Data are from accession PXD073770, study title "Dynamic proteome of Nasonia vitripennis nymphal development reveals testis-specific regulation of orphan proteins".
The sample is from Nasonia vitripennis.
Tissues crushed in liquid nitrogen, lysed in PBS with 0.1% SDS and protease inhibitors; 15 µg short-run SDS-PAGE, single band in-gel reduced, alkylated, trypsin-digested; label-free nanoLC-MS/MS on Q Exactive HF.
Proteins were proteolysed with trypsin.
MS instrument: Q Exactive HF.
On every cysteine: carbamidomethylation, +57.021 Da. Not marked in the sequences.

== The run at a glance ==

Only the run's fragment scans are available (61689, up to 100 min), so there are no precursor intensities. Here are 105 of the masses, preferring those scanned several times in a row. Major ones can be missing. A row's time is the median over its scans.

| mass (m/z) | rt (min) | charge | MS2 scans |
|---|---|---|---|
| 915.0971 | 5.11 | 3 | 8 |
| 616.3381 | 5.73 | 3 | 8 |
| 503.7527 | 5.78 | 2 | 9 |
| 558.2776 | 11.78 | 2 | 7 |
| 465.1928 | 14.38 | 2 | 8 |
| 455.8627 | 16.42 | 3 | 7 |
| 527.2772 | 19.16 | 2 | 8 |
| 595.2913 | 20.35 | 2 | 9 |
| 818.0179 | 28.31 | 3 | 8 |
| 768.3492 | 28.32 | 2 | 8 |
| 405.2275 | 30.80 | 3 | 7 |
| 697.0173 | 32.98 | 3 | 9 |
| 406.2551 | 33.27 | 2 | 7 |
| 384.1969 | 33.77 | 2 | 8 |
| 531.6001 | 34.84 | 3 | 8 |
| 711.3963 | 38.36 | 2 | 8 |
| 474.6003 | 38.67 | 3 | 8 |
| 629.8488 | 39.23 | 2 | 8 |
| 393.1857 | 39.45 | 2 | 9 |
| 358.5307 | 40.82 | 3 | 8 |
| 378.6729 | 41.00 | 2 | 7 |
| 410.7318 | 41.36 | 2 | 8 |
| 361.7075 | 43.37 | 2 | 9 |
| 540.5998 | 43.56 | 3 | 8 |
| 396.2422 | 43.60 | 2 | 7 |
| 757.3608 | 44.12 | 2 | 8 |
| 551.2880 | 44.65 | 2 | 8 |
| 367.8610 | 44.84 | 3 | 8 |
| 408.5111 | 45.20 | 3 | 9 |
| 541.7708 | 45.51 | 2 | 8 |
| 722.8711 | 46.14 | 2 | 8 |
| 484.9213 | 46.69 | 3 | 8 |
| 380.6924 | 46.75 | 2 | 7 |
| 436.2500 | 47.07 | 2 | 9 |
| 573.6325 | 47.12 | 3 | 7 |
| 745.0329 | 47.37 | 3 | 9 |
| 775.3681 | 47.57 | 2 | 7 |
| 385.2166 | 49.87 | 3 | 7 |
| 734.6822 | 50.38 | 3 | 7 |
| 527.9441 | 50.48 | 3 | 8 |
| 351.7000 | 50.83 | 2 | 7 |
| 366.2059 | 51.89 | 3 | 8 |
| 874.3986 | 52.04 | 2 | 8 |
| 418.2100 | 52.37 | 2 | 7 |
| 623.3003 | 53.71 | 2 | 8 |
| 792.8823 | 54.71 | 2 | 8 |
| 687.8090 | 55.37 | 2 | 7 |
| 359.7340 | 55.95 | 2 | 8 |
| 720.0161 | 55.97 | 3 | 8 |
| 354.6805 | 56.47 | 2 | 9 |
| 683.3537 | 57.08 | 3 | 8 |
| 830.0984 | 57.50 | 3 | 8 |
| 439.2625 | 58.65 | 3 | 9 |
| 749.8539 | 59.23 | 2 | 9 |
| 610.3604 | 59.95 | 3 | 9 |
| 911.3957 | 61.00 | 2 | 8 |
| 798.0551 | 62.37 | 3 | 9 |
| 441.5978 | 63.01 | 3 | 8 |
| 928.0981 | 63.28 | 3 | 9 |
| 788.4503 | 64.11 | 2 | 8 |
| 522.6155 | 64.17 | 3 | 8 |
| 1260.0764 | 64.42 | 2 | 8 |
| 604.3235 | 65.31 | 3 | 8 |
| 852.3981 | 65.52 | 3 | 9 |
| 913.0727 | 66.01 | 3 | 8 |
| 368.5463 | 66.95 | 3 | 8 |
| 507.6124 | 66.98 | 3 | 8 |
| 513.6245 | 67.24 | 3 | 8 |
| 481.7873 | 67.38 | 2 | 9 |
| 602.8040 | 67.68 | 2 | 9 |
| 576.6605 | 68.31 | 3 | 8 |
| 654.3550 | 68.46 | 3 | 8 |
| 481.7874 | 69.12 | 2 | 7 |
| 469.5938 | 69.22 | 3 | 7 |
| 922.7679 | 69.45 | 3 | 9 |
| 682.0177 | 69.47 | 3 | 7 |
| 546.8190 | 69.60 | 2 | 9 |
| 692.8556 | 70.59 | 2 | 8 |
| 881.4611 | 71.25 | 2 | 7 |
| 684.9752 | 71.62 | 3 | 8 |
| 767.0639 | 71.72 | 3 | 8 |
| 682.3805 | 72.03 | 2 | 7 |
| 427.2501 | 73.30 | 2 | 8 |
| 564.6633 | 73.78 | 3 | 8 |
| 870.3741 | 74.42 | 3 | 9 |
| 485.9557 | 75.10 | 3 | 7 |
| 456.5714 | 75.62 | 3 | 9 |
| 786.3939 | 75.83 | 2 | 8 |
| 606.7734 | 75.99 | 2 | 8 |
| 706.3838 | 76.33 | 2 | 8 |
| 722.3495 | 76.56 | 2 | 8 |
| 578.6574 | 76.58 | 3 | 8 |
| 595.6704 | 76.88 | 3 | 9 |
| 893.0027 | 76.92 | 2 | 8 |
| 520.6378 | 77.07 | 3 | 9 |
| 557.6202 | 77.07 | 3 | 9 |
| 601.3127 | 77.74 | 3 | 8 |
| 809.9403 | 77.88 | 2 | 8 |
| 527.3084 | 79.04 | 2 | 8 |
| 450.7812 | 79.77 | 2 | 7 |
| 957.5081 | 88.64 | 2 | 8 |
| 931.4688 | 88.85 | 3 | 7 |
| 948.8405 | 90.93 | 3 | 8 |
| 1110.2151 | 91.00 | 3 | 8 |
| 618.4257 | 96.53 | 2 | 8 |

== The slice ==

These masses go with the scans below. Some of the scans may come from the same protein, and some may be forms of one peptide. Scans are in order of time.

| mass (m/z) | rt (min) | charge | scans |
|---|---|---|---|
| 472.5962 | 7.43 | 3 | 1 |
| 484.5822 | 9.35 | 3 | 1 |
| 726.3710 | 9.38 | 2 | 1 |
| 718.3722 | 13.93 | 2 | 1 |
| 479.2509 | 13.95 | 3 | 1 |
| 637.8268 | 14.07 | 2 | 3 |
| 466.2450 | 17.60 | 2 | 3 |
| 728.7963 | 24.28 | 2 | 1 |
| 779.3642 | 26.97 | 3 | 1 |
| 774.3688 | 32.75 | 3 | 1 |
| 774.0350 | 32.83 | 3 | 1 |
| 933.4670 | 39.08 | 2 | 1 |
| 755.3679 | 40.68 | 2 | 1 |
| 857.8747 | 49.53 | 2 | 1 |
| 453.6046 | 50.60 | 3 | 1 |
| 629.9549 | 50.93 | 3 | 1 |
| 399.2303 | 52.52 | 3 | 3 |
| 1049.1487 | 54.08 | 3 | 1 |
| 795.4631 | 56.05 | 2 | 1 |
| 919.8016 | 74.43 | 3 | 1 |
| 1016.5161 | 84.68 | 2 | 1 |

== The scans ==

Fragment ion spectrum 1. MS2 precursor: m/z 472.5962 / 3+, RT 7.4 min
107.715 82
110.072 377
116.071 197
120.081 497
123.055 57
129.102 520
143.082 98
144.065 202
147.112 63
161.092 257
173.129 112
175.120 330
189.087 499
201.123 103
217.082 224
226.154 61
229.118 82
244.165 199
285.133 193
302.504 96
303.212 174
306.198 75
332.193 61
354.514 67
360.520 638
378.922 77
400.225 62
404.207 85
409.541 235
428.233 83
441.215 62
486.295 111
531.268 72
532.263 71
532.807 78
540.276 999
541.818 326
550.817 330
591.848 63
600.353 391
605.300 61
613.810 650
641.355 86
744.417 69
Call: DTVEVKDEKKPK
Reliability: 99%
Alternative assignments: none
Identified fragments: 129.102 y1-18 | 147.112 y1 | 189.087 a2 | 217.082 b2 | 226.154 y2-18 | 244.165 y2 | 306.198 y5-18^2 | 486.295 y8^2 | 541.818 y9-18^2 | 550.817 y9^2 | 600.353 y10^2 | 744.417 y6

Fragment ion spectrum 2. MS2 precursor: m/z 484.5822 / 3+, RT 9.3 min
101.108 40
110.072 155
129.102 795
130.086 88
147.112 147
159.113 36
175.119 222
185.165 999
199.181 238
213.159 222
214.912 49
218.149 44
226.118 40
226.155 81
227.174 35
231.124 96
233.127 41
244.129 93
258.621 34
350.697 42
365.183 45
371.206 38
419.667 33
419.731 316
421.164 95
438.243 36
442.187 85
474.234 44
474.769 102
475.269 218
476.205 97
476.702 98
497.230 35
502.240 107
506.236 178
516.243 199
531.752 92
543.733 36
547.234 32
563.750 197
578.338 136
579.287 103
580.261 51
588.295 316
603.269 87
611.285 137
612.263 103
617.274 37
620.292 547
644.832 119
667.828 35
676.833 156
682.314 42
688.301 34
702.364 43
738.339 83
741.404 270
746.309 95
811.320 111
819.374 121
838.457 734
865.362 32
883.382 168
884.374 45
Call: VIIDKHEDHM[Oxidation]AK
Reliability: 99%
Alternative assignments: none
Identified fragments: 101.108 imm. K | 110.072 imm. H | 129.102 y1-18 | 130.086 y1-17 | 147.112 y1 | 185.165 a2 | 213.159 b2 | 218.149 y2 | 365.183 y3 | 438.243 y4-64 | 442.187 y7^2 | 474.234 y8-64^2 | 497.230 y8-18^2 | 502.240 y4 | 506.236 y8^2 | 531.752 y9-64^2 | 563.750 y9^2 | 588.295 y10-64^2 | 611.285 y10-18^2 | 617.274 y5 | 620.292 y10^2 | 644.832 y11-64^2 | 667.828 y11-18^2 | 676.833 y11^2 | 682.314 y6-64 | 746.309 y6 | 819.374 y7-64 | 865.362 y7-18 | 883.382 y7

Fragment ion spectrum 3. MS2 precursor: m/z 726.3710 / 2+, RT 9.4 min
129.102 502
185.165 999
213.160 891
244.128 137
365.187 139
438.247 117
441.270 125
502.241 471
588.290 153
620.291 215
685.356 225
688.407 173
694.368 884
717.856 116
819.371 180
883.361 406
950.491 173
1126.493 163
Same neutral mass as scan 2, at another charge and at about the same time. Recurring here: that scan's b2, y3, y4 and y10^2.
Call: VIIDKHEDHM[Oxidation]AK
Reliability: 99%
Alternative assignments: none
Identified fragments: 129.102 y1-18 | 185.165 a2 | 213.160 b2 | 244.128 int DK | 365.187 y3 | 438.247 y4-64 | 441.270 b4 | 502.241 y4 | 588.290 y10-64^2 | 620.291 y10^2 | 688.407 b6-18 | 694.368 precursor-64^2 | 717.856 precursor-17^2 | 819.371 y7-64 | 883.361 y7 | 950.491 b8 | 1126.493 y9

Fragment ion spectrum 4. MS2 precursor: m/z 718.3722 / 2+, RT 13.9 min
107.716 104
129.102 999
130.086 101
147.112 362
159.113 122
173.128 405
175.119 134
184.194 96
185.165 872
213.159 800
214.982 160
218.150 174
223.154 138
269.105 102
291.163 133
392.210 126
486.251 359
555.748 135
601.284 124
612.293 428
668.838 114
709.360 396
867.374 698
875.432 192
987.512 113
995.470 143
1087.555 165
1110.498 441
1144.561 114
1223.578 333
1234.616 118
Compared with scan 2, the neutral mass is about 15.99 Da lighter. Recurring here: that scan's b2, y1 and y2. Moved by the same mass, divided by the ion's charge: scan 2's y4 to 486.251, y7 to 867.374, y9^2 to 555.748, y10^2 to 612.293, y11^2 to 668.838.
Call: VIIDKHEDHMAK
Reliability: 99%
Alternative assignments: none
Identified fragments: 129.102 y1-18 | 130.086 y1-17 | 147.112 y1 | 185.165 a2 | 213.159 b2 | 218.150 y2 | 269.105 int HM | 486.251 y4 | 555.748 y9^2 | 612.293 y10^2 | 668.838 y11^2 | 709.360 precursor-18^2 | 867.374 y7 | 995.470 y8 | 1087.555 b9 | 1110.498 y9 | 1223.578 y10

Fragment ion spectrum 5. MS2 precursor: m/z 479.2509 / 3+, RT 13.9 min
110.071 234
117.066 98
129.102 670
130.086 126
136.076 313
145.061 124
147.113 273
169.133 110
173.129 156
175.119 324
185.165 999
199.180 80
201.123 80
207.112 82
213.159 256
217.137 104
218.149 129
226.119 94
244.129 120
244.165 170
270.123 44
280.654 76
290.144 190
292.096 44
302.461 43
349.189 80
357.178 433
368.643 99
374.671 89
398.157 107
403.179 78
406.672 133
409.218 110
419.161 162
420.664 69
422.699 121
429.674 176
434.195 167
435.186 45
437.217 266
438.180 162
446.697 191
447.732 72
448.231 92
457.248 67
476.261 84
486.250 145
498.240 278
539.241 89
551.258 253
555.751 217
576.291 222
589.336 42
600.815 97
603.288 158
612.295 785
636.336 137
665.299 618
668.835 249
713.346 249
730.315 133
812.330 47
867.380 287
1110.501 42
Same neutral mass as scan 4, in a different charge state and at about the same time. The peaks in common include scan 4's y1, y2, y4, y7, y9, y9^2, y10^2 and y11^2.
Call: VIIDKHEDHMAK
Reliability: 99%
Alternative assignments: none
Identified fragments: 110.071 imm. H | 129.102 y1-18 | 130.086 y1-17 | 147.113 y1 | 185.165 a2 | 201.123 y2-17 | 213.159 b2 | 218.149 y2 | 349.189 y3 | 434.195 y7^2 | 486.250 y4 | 498.240 y8^2 | 555.751 y9^2 | 603.288 y10-18^2 | 612.295 y10^2 | 668.835 y11^2 | 730.315 y6 | 867.380 y7 | 1110.501 y9
Probably co-isolated: SGM[Oxidation]NNFDR (2+, m/z 478.70): 145.061 b2 | 175.119 y1 | 290.144 y2 | 292.096 b3 | 437.217 y3 | 551.258 y4 | 665.299 y5 | 812.330 y6

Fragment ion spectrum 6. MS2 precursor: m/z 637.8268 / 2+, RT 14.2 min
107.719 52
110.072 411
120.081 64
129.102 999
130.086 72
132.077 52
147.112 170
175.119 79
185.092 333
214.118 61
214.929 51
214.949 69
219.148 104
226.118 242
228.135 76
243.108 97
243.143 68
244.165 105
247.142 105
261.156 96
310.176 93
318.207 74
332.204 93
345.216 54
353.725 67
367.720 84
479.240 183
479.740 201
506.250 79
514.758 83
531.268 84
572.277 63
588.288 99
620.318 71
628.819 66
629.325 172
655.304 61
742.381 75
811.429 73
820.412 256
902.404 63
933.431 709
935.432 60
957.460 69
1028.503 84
Call: VFAHSVQSGTNK
Reliability: 99%
Alternative assignments: none
Identified fragments: 110.072 imm. H | 120.081 imm. F | 129.102 y1-18 | 130.086 y1-17 | 147.112 y1 | 219.148 a2 | 243.143 y2-18 | 247.142 b2 | 261.156 y2 | 479.240 y9^2 | 479.740 y9^2+i | 506.250 y5 | 514.758 y10^2 | 588.288 y11^2 | 628.819 precursor-18^2 | 629.325 precursor-17^2 | 820.412 y8 | 957.460 y9 | 1028.503 y10

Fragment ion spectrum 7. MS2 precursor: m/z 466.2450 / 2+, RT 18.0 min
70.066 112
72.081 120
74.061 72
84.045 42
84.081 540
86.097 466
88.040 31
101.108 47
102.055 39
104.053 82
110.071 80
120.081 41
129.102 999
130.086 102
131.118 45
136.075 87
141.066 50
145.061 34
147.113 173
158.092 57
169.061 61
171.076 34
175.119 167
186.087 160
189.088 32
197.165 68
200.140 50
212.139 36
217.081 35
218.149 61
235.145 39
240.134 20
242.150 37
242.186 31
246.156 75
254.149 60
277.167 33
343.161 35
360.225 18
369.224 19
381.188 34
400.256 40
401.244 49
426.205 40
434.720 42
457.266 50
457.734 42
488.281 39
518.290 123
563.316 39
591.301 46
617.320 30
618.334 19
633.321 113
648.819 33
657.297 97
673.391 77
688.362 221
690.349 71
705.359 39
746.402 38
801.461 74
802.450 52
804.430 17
Call: ANLDGTNVK
Reliability: 99%
Alternative assignments: none
Identified fragments: 72.081 imm. V | 74.061 imm. T | 84.081 imm. K-17 | 86.097 imm. L/I | 88.040 imm. D | 101.108 imm. K | 129.102 y1-18 | 130.086 y1-17 | 147.113 y1 | 158.092 a2 | 169.061 b2-17 | 186.087 b2 | 343.161 int NLD | 360.225 y3 | 457.734 precursor-17^2 | 518.290 y5 | 633.321 y6 | 746.402 y7

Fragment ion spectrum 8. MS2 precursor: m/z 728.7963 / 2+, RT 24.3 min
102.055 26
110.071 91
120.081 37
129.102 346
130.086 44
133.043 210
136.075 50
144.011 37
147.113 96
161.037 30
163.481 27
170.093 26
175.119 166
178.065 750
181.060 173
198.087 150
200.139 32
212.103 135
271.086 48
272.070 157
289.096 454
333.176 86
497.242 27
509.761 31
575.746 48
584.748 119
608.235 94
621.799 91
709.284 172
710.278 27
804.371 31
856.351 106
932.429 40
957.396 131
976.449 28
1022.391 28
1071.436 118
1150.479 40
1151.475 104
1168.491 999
Call: CQPNTFTCDGEK
Reliability: 99%
Alternative assignments: none
Identified fragments: 102.055 imm. E | 120.081 imm. F | 129.102 y1-18 | 130.086 y1-17 | 133.043 a1 | 147.113 y1 | 212.103 int PN | 271.086 b2-18 | 272.070 b2-17 | 289.096 b2 | 333.176 y3 | 575.746 y10-18^2 | 584.748 y10^2 | 608.235 y5 | 709.284 y6 | 856.351 y7 | 957.396 y8 | 1071.436 y9 | 1150.479 y10-18 | 1151.475 y10-17 | 1168.491 y10

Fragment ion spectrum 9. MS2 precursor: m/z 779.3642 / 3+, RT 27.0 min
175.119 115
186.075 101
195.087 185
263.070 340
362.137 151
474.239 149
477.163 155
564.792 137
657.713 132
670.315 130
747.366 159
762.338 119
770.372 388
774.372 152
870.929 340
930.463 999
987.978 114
Call: M[Oxidation]DVDPPTASESKDTVEVKDEK
Reliability: 60%
Alternative assignments: none
Identified fragments: 263.070 b2 | 362.137 b3 | 477.163 b4 | 747.366 y13^2 | 774.372 y14-17^2 | 930.463 y17^2 | 987.978 y18^2

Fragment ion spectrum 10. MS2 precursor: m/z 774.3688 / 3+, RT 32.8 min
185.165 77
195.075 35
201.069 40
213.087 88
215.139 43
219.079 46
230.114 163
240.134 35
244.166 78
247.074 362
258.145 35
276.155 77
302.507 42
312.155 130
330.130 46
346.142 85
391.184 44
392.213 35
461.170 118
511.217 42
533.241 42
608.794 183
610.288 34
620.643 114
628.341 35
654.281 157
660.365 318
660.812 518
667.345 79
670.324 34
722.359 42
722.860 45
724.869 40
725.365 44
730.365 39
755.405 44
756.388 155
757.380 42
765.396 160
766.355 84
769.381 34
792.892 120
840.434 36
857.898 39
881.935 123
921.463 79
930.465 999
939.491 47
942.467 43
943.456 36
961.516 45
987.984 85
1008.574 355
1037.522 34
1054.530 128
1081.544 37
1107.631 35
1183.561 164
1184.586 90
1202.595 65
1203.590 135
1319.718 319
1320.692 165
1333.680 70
Call: MDVDPPTASESKDTVEVKDEK isolated at M+1
Reliability: 90%
Alternative assignments: none
Identified fragments: 219.079 a2 | 247.074 b2 | 258.145 y2-18 | 276.155 y2 | 312.155 int VDP | 330.130 int DVD | 346.142 b3 | 391.184 y3 | 461.170 b4 | 730.365 y6-17 | 881.935 y16^2 | 921.463 y17-18^2 | 930.465 y17^2 | 987.984 y18^2 | 1037.522 y19^2

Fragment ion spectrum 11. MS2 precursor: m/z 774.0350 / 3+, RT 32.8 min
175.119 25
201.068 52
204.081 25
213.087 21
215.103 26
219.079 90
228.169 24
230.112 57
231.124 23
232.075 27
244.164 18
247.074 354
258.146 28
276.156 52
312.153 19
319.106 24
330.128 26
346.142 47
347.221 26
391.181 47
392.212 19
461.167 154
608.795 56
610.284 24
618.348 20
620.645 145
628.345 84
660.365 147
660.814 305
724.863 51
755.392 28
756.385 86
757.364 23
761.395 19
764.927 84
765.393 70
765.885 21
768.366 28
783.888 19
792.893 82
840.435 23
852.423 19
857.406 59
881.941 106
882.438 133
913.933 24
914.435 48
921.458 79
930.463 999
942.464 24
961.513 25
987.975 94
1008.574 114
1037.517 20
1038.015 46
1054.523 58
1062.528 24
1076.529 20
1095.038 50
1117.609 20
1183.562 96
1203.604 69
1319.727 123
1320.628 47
Call: MDVDPPTASESKDTVEVKDEK
Reliability: 90%
Alternative assignments: none
Identified fragments: 213.087 int DP | 215.103 int DV | 219.079 a2 | 228.169 int VK | 247.074 b2 | 258.146 y2-18 | 276.156 y2 | 312.153 int VDP | 330.128 int DVD | 346.142 b3 | 391.181 y3 | 461.167 b4 | 618.348 y5 | 768.366 precursor-17^3 | 881.941 y16^2 | 882.438 y16^2+i | 921.458 y17-18^2 | 930.463 y17^2 | 987.975 y18^2 | 1037.517 y19^2 | 1038.015 y19^2+i | 1062.528 y9 | 1095.038 y20^2

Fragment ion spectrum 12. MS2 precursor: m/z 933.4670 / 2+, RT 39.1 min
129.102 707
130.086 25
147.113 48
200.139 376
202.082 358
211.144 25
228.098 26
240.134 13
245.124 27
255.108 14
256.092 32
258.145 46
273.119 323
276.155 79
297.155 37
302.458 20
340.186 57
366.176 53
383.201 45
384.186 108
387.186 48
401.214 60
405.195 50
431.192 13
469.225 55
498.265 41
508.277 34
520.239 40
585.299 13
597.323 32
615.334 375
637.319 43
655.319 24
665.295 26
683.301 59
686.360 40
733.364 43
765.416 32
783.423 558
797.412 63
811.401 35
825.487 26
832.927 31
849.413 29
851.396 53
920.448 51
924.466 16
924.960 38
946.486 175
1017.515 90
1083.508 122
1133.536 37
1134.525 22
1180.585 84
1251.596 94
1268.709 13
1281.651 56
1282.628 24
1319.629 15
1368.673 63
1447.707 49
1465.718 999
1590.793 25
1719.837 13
Call: SNAKPSTYAYPAPLEEK
Reliability: 99%
Alternative assignments: none
Identified fragments: 129.102 y1-18 | 130.086 y1-17 | 147.113 y1 | 200.139 int AK | 202.082 b2 | 211.144 int PL | 245.124 a3 | 255.108 b3-18 | 256.092 b3-17 | 258.145 y2-18 | 273.119 b3 | 276.155 y2 | 340.186 int PLE | 383.201 b4-18 | 384.186 b4-17 | 387.186 y3-18 | 401.214 b4 | 405.195 y3 | 469.225 int PLEE | 498.265 b5 | 508.277 int PAPLE | 520.239 int PSTYA | 585.299 b6 | 597.323 y5-18 | 615.334 y5 | 637.319 int PAPLEE | 683.301 int PSTYAY | 733.364 y13^2 | 765.416 y7-18 | 783.423 y7 | 797.412 y14^2 | 832.927 y15^2 | 849.413 b8 | 920.448 b9 | 924.466 precursor-18^2 | 924.960 precursor-17^2 | 946.486 y8 | 1017.515 y9 | 1083.508 b10 | 1251.596 b12 | 1281.651 y11 | 1368.673 y12 | 1447.707 y13-18 | 1465.718 y13 | 1590.793 b15 | 1719.837 b16

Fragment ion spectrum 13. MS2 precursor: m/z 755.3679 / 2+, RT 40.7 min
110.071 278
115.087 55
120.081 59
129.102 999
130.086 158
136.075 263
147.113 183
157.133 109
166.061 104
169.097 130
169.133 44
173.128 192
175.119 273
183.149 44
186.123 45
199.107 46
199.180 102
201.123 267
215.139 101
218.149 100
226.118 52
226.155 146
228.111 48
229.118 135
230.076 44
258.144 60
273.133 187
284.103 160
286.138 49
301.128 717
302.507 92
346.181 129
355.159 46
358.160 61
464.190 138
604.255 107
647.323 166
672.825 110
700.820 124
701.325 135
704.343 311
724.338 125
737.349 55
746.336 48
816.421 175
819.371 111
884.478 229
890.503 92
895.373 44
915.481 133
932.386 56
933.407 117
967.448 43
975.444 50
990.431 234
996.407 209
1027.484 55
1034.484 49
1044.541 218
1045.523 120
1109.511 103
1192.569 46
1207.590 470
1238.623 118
Call: YHYEVLVNEGER isolated at M+2
Reliability: 99%
Alternative assignments: none
Identified fragments: 110.071 imm. H | 136.075 imm. Y | 175.119 y1 | 273.133 a2 | 301.128 b2 | 464.190 b3 | 672.825 y11^2 | 816.421 y7 | 915.481 y8 | 1044.541 y9 | 1207.590 y10

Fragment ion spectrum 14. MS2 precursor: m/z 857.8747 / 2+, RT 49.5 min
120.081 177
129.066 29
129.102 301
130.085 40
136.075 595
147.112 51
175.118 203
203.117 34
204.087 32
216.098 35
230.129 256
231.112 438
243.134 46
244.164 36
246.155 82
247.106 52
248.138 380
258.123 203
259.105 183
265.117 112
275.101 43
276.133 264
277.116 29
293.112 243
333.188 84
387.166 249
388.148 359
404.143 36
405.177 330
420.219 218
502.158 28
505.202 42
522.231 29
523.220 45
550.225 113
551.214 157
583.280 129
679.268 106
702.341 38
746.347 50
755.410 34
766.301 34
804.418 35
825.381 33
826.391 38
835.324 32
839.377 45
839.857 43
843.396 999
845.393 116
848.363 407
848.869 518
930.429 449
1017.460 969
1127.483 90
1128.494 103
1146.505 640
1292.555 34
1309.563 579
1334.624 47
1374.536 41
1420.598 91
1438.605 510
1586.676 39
Call: QFEYESSPYYSSAR isolated at M+1
Reliability: 99%
Alternative assignments: none
Identified fragments: 120.081 imm. F | 136.075 imm. Y | 175.118 y1 | 246.155 y2 | 248.138 a2 | 258.123 b2-18 | 259.105 b2-17 | 265.117 int EY-28 | 275.101 int EY-18 | 276.133 b2 | 277.116 int FE | 293.112 int EY | 333.188 y3 | 387.166 b3-18 | 388.148 b3-17 | 405.177 b3 | 420.219 y4 | 550.225 b4-18 | 551.214 b4-17 | 583.280 y5 | 679.268 b5-18 | 746.347 y6 | 766.301 b6-18 | 825.381 y7-18 | 826.391 y7-18+i | 843.396 y7 | 848.363 precursor-18^2 | 848.869 precursor-18^2+i | 930.429 y8 | 1017.460 y9 | 1128.494 y10-18 | 1146.505 y10 | 1309.563 y11 | 1420.598 y12-18 | 1438.605 y12

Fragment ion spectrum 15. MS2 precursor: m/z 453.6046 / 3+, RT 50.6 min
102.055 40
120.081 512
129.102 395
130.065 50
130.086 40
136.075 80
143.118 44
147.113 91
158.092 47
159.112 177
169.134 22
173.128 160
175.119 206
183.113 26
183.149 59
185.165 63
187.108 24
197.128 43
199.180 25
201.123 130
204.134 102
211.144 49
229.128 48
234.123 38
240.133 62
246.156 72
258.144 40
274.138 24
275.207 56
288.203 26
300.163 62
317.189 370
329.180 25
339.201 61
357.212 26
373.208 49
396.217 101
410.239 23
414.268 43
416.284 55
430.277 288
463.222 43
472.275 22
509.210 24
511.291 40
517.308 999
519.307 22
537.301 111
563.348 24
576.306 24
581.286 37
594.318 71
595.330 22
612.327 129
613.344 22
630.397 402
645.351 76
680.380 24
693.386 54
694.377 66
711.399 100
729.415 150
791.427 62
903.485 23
Call: EKVTTAVLSIAAR
Reliability: 99%
Alternative assignments: none
Identified fragments: 102.055 a1 | 158.092 y1-17 | 173.128 int VT-28 | 175.119 y1 | 183.113 int VT-18 | 201.123 int VT | 229.128 y2-17 | 240.133 b2-18 | 246.156 y2 | 258.144 b2 | 274.138 int TTA | 300.163 y3-17 | 317.189 y3 | 339.201 b3-18 | 357.212 b3 | 373.208 int VTTA | 430.277 y4 | 517.308 y5 | 612.327 b6-18 | 630.397 y6 | 711.399 b7-18 | 729.415 b7

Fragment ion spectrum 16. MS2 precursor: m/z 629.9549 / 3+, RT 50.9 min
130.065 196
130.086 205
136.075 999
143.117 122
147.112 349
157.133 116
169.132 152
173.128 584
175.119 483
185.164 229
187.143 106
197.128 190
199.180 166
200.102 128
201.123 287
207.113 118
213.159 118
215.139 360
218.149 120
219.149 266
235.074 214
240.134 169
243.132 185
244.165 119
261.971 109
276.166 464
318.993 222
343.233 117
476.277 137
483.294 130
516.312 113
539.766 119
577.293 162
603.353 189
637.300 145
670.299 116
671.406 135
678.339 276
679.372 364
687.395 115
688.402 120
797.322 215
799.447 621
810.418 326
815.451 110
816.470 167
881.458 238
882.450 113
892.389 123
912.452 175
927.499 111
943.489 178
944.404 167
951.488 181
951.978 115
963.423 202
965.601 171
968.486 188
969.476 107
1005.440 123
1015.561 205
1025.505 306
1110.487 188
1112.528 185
Call: LSNSFTQFANSHYDTR
Reliability: 90%
Alternative assignments: none
Identified fragments: 136.075 imm. Y | 173.128 a2 | 175.119 y1 | 201.123 b2 | 276.166 y2 | 670.299 y11^2 | 892.389 y7 | 963.423 y8 | 1110.487 y9

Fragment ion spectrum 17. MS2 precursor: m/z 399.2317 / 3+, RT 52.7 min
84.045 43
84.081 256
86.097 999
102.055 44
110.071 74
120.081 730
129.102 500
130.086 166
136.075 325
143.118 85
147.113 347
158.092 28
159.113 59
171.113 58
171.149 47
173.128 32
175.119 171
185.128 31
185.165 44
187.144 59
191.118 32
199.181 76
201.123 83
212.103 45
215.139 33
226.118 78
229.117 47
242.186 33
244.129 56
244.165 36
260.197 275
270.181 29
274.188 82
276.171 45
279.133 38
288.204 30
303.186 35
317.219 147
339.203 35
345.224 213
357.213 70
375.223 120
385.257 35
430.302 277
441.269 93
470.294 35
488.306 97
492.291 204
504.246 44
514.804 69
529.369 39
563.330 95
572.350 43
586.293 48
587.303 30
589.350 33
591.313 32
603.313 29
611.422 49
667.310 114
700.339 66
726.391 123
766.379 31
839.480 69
Call: LDKIYAFAVR
Reliability: 99%
Alternative assignments: none
Identified fragments: 84.081 imm. K-17 | 86.097 imm. L/I | 120.081 imm. F | 136.075 imm. Y | 143.118 int AV-28 | 158.092 y1-17 | 171.113 int AV | 175.119 y1 | 201.123 a2 | 229.117 b2 | 242.186 int KI | 244.129 int DK | 274.188 y2 | 339.203 b3-18 | 345.224 y3 | 357.213 b3 | 470.294 b4 | 492.291 y4 | 563.330 y5 | 726.391 y6 | 839.480 y7
Probably co-isolated: M[Oxidation]KLDYVLGLK (3+, m/z 399.23): 147.113 y1 | 260.197 y2 | 317.219 y3 | 430.302 y4 | 504.246 b4 | 529.369 y5 | 667.310 b5 | 766.379 b6

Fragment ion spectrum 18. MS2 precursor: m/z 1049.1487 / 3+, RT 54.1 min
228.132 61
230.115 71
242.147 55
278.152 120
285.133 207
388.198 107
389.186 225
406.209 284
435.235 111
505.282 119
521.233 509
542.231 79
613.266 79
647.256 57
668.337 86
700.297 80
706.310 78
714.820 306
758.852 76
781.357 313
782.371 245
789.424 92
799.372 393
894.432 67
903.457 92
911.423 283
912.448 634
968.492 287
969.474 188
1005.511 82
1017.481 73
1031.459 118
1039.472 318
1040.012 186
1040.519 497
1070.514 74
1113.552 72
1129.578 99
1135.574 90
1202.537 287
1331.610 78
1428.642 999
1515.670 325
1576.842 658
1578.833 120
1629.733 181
Call: FHQEASVIGTTQDTNSPEYQENYVQMK isolated at M+1
Reliability: 95%
Alternative assignments: none
Identified fragments: 228.132 int VQ | 278.152 y2 | 285.133 b2 | 388.198 y3-18 | 389.186 y3-17 | 406.209 y3 | 505.282 y4 | 542.231 b4 | 613.266 b5 | 668.337 y5 | 700.297 b6 | 706.310 y11-17^2 | 714.820 y11^2 | 781.357 b7-18 | 782.371 y6 | 799.372 b7 | 894.432 b8-18 | 911.423 y7 | 912.448 b8 | 969.474 b9 | 1039.472 y8 | 1070.514 b10 | 1202.537 y9 | 1428.642 y11 | 1515.670 y12 | 1629.733 b15

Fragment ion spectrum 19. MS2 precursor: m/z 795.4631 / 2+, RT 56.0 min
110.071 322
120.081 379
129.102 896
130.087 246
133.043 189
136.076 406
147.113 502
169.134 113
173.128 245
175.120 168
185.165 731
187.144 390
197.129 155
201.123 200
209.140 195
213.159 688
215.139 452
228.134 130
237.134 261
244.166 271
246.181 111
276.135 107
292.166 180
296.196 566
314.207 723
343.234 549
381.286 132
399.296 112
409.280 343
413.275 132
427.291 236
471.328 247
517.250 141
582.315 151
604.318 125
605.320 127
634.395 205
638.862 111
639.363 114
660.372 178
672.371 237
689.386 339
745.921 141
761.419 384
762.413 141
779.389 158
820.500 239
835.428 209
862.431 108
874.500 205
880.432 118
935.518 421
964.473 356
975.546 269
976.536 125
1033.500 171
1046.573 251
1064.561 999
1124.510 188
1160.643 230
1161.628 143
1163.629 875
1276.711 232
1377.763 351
Call: VLTLVEDSVYKPVK
Reliability: 99%
Alternative assignments: none
Identified fragments: 129.102 y1-18 | 130.087 y1-17 | 136.076 imm. Y | 147.113 y1 | 169.134 int PV-28 | 185.165 a2 | 187.144 int LT-28 | 197.129 int PV | 213.159 b2 | 215.139 int LT | 246.181 y2 | 292.166 int YK | 296.196 b3-18 | 314.207 b3 | 343.234 y3 | 399.296 a4 | 409.280 b4-18 | 427.291 b4 | 471.328 y4 | 582.315 y10^2 | 634.395 y5 | 638.862 y11^2 | 639.363 y11^2+i | 689.386 y12^2 | 745.921 y13^2 | 820.500 y7 | 935.518 y8 | 1064.561 y9 | 1163.629 y10 | 1276.711 y11 | 1377.763 y12

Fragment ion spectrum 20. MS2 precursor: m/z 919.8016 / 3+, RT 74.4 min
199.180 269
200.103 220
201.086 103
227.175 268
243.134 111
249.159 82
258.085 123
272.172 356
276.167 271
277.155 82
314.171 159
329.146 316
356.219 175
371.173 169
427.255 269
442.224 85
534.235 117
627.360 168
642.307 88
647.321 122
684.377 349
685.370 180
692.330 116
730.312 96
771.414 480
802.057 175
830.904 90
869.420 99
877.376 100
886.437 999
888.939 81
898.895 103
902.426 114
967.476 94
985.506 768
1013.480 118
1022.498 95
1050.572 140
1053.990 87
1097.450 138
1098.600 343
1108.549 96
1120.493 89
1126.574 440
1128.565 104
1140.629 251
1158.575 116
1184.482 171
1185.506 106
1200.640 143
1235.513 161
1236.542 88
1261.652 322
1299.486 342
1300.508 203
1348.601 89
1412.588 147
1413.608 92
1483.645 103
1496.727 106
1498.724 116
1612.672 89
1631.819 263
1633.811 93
Call: AQEIAEENKLPCIYLVDSGGANLPR
Reliability: 99%
Alternative assignments: none
Identified fragments: 200.103 b2 | 201.086 int AE | 243.134 int EI | 272.172 y2 | 277.155 y5-17^2 | 314.171 int EIA | 329.146 b3 | 371.173 int LPC | 442.224 b4 | 534.235 int PCIY | 627.360 y6 | 642.307 b6 | 647.321 int PCIYL | 684.377 y7 | 692.330 b12^2 | 771.414 y8 | 869.420 y9-17 | 886.437 y9 | 985.506 y10 | 1013.480 b9 | 1098.600 y11 | 1108.549 b10-18 | 1126.574 b10 | 1158.575 y21^2 | 1261.652 y12 | 1496.727 b13 | 1631.819 y15
Probably co-isolated: ILEAIDSGYFYDTM[Oxidation]GK (2+, m/z 919.93): 227.175 b2 | 356.219 b3 | 427.255 b4 | 730.312 y6 | 877.376 y7 | 1483.645 y13 | 1612.672 y14

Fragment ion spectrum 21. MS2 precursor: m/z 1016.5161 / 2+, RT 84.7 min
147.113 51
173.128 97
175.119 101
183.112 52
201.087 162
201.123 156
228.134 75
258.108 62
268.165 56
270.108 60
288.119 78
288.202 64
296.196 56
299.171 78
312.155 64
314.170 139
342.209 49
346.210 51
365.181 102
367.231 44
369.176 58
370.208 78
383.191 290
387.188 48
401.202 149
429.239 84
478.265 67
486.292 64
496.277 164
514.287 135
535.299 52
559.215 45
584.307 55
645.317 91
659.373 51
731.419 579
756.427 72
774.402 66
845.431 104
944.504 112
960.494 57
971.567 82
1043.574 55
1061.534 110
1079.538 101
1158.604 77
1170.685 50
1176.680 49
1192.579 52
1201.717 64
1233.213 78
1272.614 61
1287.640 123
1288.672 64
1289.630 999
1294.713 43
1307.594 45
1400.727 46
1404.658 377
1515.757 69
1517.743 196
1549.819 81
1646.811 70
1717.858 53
Call: EAISLLDPMTNDPVNFVR isolated at M+1
Reliability: 99%
Alternative assignments: none
Identified fragments: 173.128 int IS-28 | 175.119 y1 | 183.112 int IS-18 | 201.087 b2 | 201.123 int IS | 312.155 int DPV | 314.170 b3 | 383.191 b4-18 | 401.202 b4 | 486.292 a5 | 496.277 b5-18 | 514.287 b5 | 535.299 y4 | 559.215 int PMTND | 645.317 y11^2 | 731.419 y6 | 960.494 y8 | 1061.534 y9 | 1192.579 y10 | 1272.614 y11-17 | 1289.630 y11 | 1404.658 y12 | 1517.743 y13 | 1717.858 y15

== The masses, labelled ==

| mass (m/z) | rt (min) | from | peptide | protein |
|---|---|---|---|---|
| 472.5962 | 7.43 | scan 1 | DTVEVKDEKKPK | 26S proteasome non-ATPase regulatory subunit 1 (A0A7M7LUF2) |
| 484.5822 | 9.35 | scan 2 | VIIDKHEDHM[Oxidation]AK | 26S proteasome non-ATPase regulatory subunit 1 (A0A7M7LUF2) |
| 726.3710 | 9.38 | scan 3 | VIIDKHEDHM[Oxidation]AK | 26S proteasome non-ATPase regulatory subunit 1 (A0A7M7LUF2) |
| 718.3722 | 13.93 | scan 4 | VIIDKHEDHMAK | 26S proteasome non-ATPase regulatory subunit 1 (A0A7M7LUF2) |
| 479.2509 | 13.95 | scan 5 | VIIDKHEDHMAK | 26S proteasome non-ATPase regulatory subunit 1 (A0A7M7LUF2) |
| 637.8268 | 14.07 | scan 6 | VFAHSVQSGTNK | Sortilin-related receptor (A0A7M7IY94) |
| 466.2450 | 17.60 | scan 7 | ANLDGTNVK | Sortilin-related receptor (A0A7M7IY94) |
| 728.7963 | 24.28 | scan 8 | CQPNTFTCDGEK | Sortilin-related receptor (A0A7M7IY94) |
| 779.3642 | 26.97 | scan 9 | M[Oxidation]DVDPPTASESKDTVEVKDEK (uncertain) | 26S proteasome non-ATPase regulatory subunit 1 (A0A7M7LUF2), if the peptide is right |
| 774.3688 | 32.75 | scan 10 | MDVDPPTASESKDTVEVKDEK isolated at M+1 | 26S proteasome non-ATPase regulatory subunit 1 (A0A7M7LUF2) |
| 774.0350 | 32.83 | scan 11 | MDVDPPTASESKDTVEVKDEK | 26S proteasome non-ATPase regulatory subunit 1 (A0A7M7LUF2) |
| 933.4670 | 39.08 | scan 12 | SNAKPSTYAYPAPLEEK | 26S proteasome non-ATPase regulatory subunit 1 (A0A7M7LUF2) |
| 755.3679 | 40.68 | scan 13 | YHYEVLVNEGER isolated at M+2 | Sortilin-related receptor (A0A7M7IY94) |
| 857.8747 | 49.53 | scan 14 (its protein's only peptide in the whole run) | QFEYESSPYYSSAR isolated at M+1 | Probable methylcrotonoyl-CoA carboxylase beta chain, mitochondrial (A0A7M7T7Z9) (rests on one peptide) |
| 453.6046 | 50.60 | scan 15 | EKVTTAVLSIAAR | 26S proteasome non-ATPase regulatory subunit 1 (A0A7M7LUF2) |
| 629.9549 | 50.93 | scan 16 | LSNSFTQFANSHYDTR | Sortilin-related receptor (A0A7M7IY94) |
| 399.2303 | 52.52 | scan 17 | LDKIYAFAVR | Sortilin-related receptor (A0A7M7IY94) |
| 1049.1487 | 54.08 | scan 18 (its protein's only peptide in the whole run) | FHQEASVIGTTQDTNSPEYQENYVQMK isolated at M+1 | Probable methylcrotonoyl-CoA carboxylase beta chain, mitochondrial (A0A7M7T7Z9) (rests on one peptide) |
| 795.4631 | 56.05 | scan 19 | VLTLVEDSVYKPVK | 26S proteasome non-ATPase regulatory subunit 1 (A0A7M7LUF2) |
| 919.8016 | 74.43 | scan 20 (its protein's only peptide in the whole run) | AQEIAEENKLPCIYLVDSGGANLPR | Probable methylcrotonoyl-CoA carboxylase beta chain, mitochondrial (A0A7M7T7Z9) (rests on one peptide) |
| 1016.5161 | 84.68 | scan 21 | EAISLLDPMTNDPVNFVR isolated at M+1 | 26S proteasome non-ATPase regulatory subunit 1 (A0A7M7LUF2) |

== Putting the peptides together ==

- Scans 1, 2, 3, 4, 5, 10, 11, 12, 15, 19 and 21: 7 peptides of 26S proteasome non-ATPase regulatory subunit 1 (100114985, A0A7M7LUF2). These scans cover residues 685-702, 734-745, 822-838, 844-856, 873-896 and 946-959 of its 1008 residues. Scan 9 may belong here too.
- Scans 6, 7, 8, 13, 16 and 17: 6 peptides of Sortilin-related receptor (A0A7M7IY94). These scans cover residues 930-938, 1039-1050, 1144-1155, 2023-2034, 2058-2067 and 2129-2144 of its 2179 residues.
- Scans 14, 18 and 20: 3 peptides of Probable methylcrotonoyl-CoA carboxylase beta chain, mitochondrial (A0A7M7T7Z9). These scans cover residues 19-45, 151-175 and 511-524 of its 562 residues.